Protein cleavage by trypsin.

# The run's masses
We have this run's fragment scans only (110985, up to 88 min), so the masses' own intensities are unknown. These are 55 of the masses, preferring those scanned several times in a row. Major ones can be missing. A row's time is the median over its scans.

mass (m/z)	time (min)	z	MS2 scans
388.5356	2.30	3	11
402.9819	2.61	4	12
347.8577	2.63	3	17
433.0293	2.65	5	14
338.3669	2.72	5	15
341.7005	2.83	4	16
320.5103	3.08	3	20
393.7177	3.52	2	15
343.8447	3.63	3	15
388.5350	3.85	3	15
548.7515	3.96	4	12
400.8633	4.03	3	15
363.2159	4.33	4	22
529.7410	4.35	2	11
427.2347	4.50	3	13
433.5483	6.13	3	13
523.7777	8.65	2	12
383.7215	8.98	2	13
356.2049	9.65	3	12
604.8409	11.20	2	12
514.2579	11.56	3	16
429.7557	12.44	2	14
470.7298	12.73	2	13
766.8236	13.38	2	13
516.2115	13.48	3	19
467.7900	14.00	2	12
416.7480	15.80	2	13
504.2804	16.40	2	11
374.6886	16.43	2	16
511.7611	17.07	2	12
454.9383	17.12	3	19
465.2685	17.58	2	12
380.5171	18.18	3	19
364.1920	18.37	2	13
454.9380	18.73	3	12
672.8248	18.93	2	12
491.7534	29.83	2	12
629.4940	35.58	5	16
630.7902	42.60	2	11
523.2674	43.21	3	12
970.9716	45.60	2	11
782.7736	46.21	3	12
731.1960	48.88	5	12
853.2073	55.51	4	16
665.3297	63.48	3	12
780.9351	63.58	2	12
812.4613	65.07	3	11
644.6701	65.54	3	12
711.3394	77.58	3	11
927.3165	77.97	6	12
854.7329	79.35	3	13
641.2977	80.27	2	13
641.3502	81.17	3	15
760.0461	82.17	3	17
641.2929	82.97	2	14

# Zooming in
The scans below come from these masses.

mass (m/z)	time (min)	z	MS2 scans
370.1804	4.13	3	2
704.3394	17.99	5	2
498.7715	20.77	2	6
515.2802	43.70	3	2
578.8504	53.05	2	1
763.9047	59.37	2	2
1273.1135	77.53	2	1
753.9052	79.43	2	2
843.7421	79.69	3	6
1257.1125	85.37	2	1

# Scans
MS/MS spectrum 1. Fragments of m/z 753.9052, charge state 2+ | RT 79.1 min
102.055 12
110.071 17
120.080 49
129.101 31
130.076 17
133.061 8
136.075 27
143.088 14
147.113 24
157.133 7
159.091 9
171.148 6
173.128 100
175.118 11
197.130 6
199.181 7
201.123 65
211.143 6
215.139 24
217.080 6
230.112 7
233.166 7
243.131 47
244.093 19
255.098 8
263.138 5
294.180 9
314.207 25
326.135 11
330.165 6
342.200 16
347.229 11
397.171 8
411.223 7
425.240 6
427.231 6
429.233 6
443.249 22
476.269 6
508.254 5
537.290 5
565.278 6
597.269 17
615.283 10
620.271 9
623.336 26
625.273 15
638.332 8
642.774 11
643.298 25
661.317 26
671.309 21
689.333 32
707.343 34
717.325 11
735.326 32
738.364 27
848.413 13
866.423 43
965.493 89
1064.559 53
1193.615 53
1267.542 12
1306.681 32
Interpretation: SILEVVQDFESLK - confident
Interpreted peaks: 147.11 is y_1 | 347.23 is y_3 | 476.27 is y_4 | 623.34 is y_5 | 738.36 is y_6 | 866.42 is y_7 | 965.49 is y_8 | 1064.56 is y_9 | 1193.62 is y_10 | 1306.68 is y_11 | 201.12 is b_2 | 314.21 is b_3 | 443.25 is b_4 | 129.10 is y_1-H2O | 848.41 is y_7-H2O | 425.24 is b_4-H2O | 173.13 is a_2 | 215.14 is internal-LE-CO | 217.08 is internal-ES | 243.13 is internal-LE | 244.09 is internal-QD | 330.17 is internal-ESL | 342.20 is internal-LEV | 102.06 is immonium E | 120.08 is immonium F

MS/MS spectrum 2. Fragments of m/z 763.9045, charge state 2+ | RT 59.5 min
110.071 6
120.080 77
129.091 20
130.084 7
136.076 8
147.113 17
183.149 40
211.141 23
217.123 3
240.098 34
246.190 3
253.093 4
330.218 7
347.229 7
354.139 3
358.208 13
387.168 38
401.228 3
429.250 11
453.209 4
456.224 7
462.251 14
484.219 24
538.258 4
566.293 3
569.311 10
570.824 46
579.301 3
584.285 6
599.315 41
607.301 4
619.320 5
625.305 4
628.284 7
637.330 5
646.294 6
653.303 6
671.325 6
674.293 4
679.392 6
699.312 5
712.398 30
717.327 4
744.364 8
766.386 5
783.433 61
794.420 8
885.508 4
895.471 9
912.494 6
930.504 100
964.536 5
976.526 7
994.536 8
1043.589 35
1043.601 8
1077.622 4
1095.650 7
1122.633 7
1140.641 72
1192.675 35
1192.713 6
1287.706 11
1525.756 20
Interpretation: (-17.03)-QQFPLFAIHDTVK - confident
Interpreted peaks: 147.11 is y_1 | 347.23 is y_3 | 462.25 is y_4 | 599.32 is y_5 | 712.40 is y_6 | 783.43 is y_7 | 930.50 is y_8 | 1043.59 is y_9 | 1140.64 is y_10 | 570.82 is y_10^2 | 1287.71 is y_11 | 240.10 is b_2 | 387.17 is b_3 | 484.22 is b_4 | 744.36 is b_6 | 130.08 is y_1-NH3 | 912.49 is y_8-H2O | 1122.63 is y_10-H2O | 456.22 is a_4 | 253.09 is internal-HD | 354.14 is internal-HDT | 429.25 is internal-PLFA | 453.21 is internal-HDTV | 679.39 is internal-PLFAIH | 110.07 is immonium H | 120.08 is immonium F

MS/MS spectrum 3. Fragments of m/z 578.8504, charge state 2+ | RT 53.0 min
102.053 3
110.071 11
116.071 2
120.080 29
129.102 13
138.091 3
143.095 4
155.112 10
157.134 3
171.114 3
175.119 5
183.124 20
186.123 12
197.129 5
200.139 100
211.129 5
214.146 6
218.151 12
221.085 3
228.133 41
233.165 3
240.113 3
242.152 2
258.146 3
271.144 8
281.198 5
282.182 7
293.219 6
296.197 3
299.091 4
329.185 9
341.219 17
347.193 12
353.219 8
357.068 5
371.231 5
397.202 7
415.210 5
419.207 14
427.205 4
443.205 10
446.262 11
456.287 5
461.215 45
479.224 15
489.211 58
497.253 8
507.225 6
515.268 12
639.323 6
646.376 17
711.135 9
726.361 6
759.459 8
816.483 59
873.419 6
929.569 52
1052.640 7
Interpretation: NLLGLSLVEAK - confident
Interpreted peaks: 218.15 is y_2 | 347.19 is y_3 | 446.26 is y_4 | 646.38 is y_6 | 759.46 is y_7 | 816.48 is y_8 | 929.57 is y_9 | 228.13 is b_2 | 341.22 is b_3 | 129.10 is y_1-H2O | 329.19 is y_3-H2O | 371.23 is y_7-H2O^2 | 456.29 is y_9-H2O^2 | 200.14 is a_2 | 171.11 is internal-LG | 258.15 is internal-GLS

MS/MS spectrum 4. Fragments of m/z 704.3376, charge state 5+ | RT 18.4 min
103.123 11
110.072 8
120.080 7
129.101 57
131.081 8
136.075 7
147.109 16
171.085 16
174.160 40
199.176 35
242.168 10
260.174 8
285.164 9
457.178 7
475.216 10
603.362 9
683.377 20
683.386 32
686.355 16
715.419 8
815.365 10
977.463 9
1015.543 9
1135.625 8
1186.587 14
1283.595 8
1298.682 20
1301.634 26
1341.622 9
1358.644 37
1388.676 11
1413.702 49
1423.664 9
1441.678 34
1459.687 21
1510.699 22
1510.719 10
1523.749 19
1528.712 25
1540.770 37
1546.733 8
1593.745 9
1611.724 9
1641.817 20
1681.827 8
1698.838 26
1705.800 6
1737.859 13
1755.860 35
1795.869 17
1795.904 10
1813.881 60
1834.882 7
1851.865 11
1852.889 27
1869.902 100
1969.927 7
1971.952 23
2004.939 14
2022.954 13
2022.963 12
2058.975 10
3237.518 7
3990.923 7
Interpretation: LITHIHDGQGNDGTSTGGGGTQDYFQ(+0.98)RPTSGTLK - likely
Interpreted peaks: 1135.63 is y_10 | 1298.68 is y_11 | 1413.70 is y_12 | 1813.88 is y_17 | 1971.95 is y_19 | 2058.98 is y_20 | 715.42 is b_6 | 1015.54 is b_9 | 1186.59 is b_11 | 1301.63 is b_12 | 1358.64 is b_13 | 1459.69 is b_14 | 1546.73 is b_15 | 1523.75 is y_13-H2O | 1681.83 is y_15-H2O | 1795.87 is y_17-H2O | 1852.89 is y_18-H2O | 977.46 is y_19-H2O^2 | 1283.60 is b_12-H2O | 1341.62 is b_13-NH3 | 1441.68 is b_14-H2O | 1528.71 is b_15-H2O | 110.07 is immonium H | 120.08 is immonium F | 136.08 is immonium Y

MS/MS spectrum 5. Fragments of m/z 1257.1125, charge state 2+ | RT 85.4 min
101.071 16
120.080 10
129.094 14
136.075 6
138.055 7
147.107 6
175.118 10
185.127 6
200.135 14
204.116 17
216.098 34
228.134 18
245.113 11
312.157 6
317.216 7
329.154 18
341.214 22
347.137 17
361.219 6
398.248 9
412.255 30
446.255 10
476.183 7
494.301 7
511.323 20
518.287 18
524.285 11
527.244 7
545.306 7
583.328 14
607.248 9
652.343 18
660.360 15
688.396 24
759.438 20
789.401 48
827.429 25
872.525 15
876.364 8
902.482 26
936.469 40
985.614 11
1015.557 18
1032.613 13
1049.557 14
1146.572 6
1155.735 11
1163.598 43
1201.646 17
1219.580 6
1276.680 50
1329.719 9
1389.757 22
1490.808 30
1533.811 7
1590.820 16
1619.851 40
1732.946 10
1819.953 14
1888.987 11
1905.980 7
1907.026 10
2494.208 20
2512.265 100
Interpretation: MSQMESSIETIINIFHQYSVR - confident
Interpreted peaks: 175.12 is y_1 | 361.22 is y_3 | 524.29 is y_4 | 652.34 is y_5 | 789.40 is y_6 | 936.47 is y_7 | 1049.56 is y_8 | 1163.60 is y_9 | 1276.68 is y_10 | 1389.76 is y_11 | 1490.81 is y_12 | 1619.85 is y_13 | 1732.95 is y_14 | 1819.95 is y_15 | 1907.03 is y_16 | 347.14 is b_3 | 1146.57 is y_9-NH3 | 1888.99 is y_16-H2O | 876.36 is b_8-H2O | 476.18 is internal-SQME | 101.07 is immonium Q | 120.08 is immonium F | 136.08 is immonium Y

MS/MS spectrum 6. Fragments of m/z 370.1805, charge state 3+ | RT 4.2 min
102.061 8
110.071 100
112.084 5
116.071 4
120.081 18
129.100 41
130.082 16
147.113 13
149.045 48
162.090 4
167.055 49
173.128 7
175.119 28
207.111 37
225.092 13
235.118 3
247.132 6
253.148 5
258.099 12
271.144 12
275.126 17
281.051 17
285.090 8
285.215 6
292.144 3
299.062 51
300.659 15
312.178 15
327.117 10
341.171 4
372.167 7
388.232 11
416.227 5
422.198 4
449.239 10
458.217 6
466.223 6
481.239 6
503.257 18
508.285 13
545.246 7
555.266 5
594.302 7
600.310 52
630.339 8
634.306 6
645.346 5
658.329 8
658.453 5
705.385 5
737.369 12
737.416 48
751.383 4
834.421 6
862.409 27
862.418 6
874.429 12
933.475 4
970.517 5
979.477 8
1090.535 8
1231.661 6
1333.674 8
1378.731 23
Interpretation: SFHHPDNVR - confident
Interpreted peaks: 175.12 is y_1 | 388.23 is y_3 | 503.26 is y_4 | 600.31 is y_5 | 300.66 is y_5^2 | 737.37 is y_6 | 874.43 is y_7 | 341.17 is y_8^3 | 372.17 is b_3 | 292.14 is y_5-NH3^2 | 207.11 is a_2 | 110.07 is immonium H | 120.08 is immonium F

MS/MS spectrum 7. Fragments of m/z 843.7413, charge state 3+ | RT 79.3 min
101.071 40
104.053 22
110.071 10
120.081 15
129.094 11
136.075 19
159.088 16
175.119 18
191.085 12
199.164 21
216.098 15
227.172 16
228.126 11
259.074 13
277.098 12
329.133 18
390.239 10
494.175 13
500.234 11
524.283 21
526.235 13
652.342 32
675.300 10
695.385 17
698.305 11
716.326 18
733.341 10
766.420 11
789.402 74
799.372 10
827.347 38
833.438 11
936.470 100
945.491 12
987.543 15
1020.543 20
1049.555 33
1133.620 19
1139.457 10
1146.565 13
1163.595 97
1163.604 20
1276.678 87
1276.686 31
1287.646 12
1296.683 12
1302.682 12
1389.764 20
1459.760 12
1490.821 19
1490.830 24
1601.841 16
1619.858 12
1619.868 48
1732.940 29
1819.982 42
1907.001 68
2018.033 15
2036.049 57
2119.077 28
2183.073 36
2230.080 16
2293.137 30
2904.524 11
Compared with scan 5, the neutral mass is about 15.99 Da heavier. Recurring here: that scan's y_9, y_10, y_11, y_12, y_13, y_14, y_15 and y_16.
Interpretation: MSQM(+15.99)ESSIETIINIFHQYSVR - probable; alternatively M(+15.99)SQMESSIETIINIFHQYSVR - unlikely
The fragments leave the site open.
Interpreted peaks (first sequence): 175.12 is y_1 | 524.28 is y_4 | 652.34 is y_5 | 789.40 is y_6 | 936.47 is y_7 | 1049.56 is y_8 | 1163.60 is y_9 | 1276.68 is y_10 | 1389.76 is y_11 | 695.39 is y_11^2 | 1490.82 is y_12 | 1619.86 is y_13 | 1732.94 is y_14 | 1819.98 is y_15 | 1907.00 is y_16 | 2036.05 is y_17 | 2183.07 is y_18 | 494.18 is b_4 | 1146.57 is y_9-NH3 | 1601.84 is y_13-H2O | 945.49 is y_16-NH3^2 | 2018.03 is y_17-H2O | 2119.08 is y_18-CH4SO | 2293.14 is y_19-H2O | 191.09 is a_2 | 216.10 is internal-SQ | 101.07 is immonium Q | 104.05 is immonium M | 110.07 is immonium H | 120.08 is immonium F | 136.08 is immonium Y

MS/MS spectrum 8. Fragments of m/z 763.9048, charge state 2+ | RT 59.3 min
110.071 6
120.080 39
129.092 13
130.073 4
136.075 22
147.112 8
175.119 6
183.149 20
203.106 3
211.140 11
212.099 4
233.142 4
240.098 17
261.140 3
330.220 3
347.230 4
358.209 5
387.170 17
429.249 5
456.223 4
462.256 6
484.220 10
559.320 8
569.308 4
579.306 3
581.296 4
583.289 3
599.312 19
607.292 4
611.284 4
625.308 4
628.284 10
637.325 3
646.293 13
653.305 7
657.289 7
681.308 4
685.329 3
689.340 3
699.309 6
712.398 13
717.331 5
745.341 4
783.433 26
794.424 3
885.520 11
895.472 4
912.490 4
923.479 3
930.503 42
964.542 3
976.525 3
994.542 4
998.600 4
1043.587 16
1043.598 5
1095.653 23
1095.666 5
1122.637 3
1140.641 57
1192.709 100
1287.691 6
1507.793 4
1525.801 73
Same precursor as scan 2 and at about the same time. Shared peaks include that scan's y_4, y_5, y_6, y_7, y_8, y_9, y_10 and y_11.
Interpretation: (-17.03)-QQFPLFAIHDTVK - confident
Interpreted peaks: 147.11 is y_1 | 347.23 is y_3 | 462.26 is y_4 | 599.31 is y_5 | 712.40 is y_6 | 783.43 is y_7 | 930.50 is y_8 | 1043.59 is y_9 | 1140.64 is y_10 | 1287.69 is y_11 | 240.10 is b_2 | 387.17 is b_3 | 484.22 is b_4 | 581.30 is y_5-H2O | 912.49 is y_8-H2O | 1122.64 is y_10-H2O | 212.10 is a_2 | 456.22 is a_4 | 429.25 is internal-PLFA | 110.07 is immonium H | 120.08 is immonium F

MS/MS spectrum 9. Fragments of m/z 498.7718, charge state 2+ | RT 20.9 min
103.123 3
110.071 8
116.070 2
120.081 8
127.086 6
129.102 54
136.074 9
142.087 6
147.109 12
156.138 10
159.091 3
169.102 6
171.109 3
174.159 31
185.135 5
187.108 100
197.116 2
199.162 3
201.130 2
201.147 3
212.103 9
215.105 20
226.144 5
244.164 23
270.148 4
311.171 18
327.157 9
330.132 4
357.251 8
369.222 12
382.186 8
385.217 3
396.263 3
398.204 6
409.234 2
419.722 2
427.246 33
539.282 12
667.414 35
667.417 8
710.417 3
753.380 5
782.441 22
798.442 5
Interpretation: DVDPNVLPK - probable
Interpreted peaks: 244.16 is y_2 | 357.25 is y_3 | 667.41 is y_6 | 782.44 is y_7 | 215.11 is b_2 | 330.13 is b_3 | 753.38 is b_7 | 129.10 is y_1-H2O | 187.11 is a_2 | 212.10 is internal-PN | 311.17 is internal-PNV

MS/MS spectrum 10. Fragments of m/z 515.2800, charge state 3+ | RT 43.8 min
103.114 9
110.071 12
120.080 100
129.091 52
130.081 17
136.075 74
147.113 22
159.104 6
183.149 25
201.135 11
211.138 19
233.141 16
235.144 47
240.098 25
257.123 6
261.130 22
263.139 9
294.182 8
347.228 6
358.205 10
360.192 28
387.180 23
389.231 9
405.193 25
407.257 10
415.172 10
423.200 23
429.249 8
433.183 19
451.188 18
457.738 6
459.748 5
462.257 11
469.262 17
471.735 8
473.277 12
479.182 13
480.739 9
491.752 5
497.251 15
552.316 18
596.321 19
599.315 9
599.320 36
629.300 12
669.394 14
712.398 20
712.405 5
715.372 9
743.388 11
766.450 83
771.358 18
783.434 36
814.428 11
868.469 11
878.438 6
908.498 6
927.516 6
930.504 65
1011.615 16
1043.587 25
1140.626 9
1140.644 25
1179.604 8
Compared with scan 8, this peptide measures about 17.02 Da heavier. The peaks in common include scan 8's y_3, y_4, y_5, y_6, y_7, y_8, y_9 and y_10. Shifted by that mass: that scan's b_2 to 257.12.
Interpretation: QQFPLFAIHDTVK - confident
Interpreted peaks: 147.11 is y_1 | 347.23 is y_3 | 462.26 is y_4 | 599.32 is y_5 | 712.40 is y_6 | 783.43 is y_7 | 930.50 is y_8 | 1043.59 is y_9 | 1140.64 is y_10 | 257.12 is b_2 | 240.10 is b_2-NH3 | 596.32 is b_5-H2O | 743.39 is b_6-H2O | 814.43 is b_7-H2O | 927.52 is b_8-H2O | 1179.60 is b_10-H2O | 429.25 is internal-PLFA | 110.07 is immonium H | 120.08 is immonium F

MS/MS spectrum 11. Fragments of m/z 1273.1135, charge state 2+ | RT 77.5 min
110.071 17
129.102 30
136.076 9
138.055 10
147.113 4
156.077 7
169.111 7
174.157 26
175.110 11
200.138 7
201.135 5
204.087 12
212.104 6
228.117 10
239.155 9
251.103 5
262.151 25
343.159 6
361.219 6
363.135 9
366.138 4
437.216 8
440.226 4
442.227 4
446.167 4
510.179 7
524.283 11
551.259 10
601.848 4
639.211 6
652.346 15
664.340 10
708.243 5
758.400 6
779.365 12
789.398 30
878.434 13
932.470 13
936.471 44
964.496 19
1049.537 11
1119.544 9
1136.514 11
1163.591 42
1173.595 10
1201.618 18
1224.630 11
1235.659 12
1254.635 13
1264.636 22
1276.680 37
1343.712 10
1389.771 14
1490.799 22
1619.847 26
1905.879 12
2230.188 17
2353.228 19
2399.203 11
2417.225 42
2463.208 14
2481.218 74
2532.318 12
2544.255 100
Relative to scan 7, this peptide measures about 16.01 Da heavier. The peaks in common include scan 7's y_6, y_7, y_8, y_9, y_10, y_11, y_12 and y_13.
Interpretation: M(+15.99)SQM(+15.99)ESSIETIINIFHQYSVR - probable
Interpreted peaks: 361.22 is y_3 | 524.28 is y_4 | 652.35 is y_5 | 789.40 is y_6 | 936.47 is y_7 | 1049.54 is y_8 | 1163.59 is y_9 | 1276.68 is y_10 | 1389.77 is y_11 | 1490.80 is y_12 | 1619.85 is y_13 | 363.14 is b_3 | 639.21 is b_5 | 1136.51 is b_19^2 | 446.17 is b_4-CH4SO | 708.24 is b_6-H2O | 110.07 is immonium H | 136.08 is immonium Y

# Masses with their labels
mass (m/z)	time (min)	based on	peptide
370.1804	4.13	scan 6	SFHHPDNVR
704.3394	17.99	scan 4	LITHIHDGQGNDGTSTGGGGTQDYFQ(+0.98)RPTSGTLK (uncertain)
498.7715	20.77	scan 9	DVDPNVLPK
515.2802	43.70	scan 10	QQFPLFAIHDTVK
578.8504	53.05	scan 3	NLLGLSLVEAK
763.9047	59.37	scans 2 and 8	(-17.03)-QQFPLFAIHDTVK
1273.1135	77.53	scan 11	M(+15.99)SQM(+15.99)ESSIETIINIFHQYSVR
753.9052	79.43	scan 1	SILEVVQDFESLK
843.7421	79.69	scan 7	MSQM(+15.99)ESSIETIINIFHQYSVR (site uncertain)
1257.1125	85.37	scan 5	MSQMESSIETIINIFHQYSVR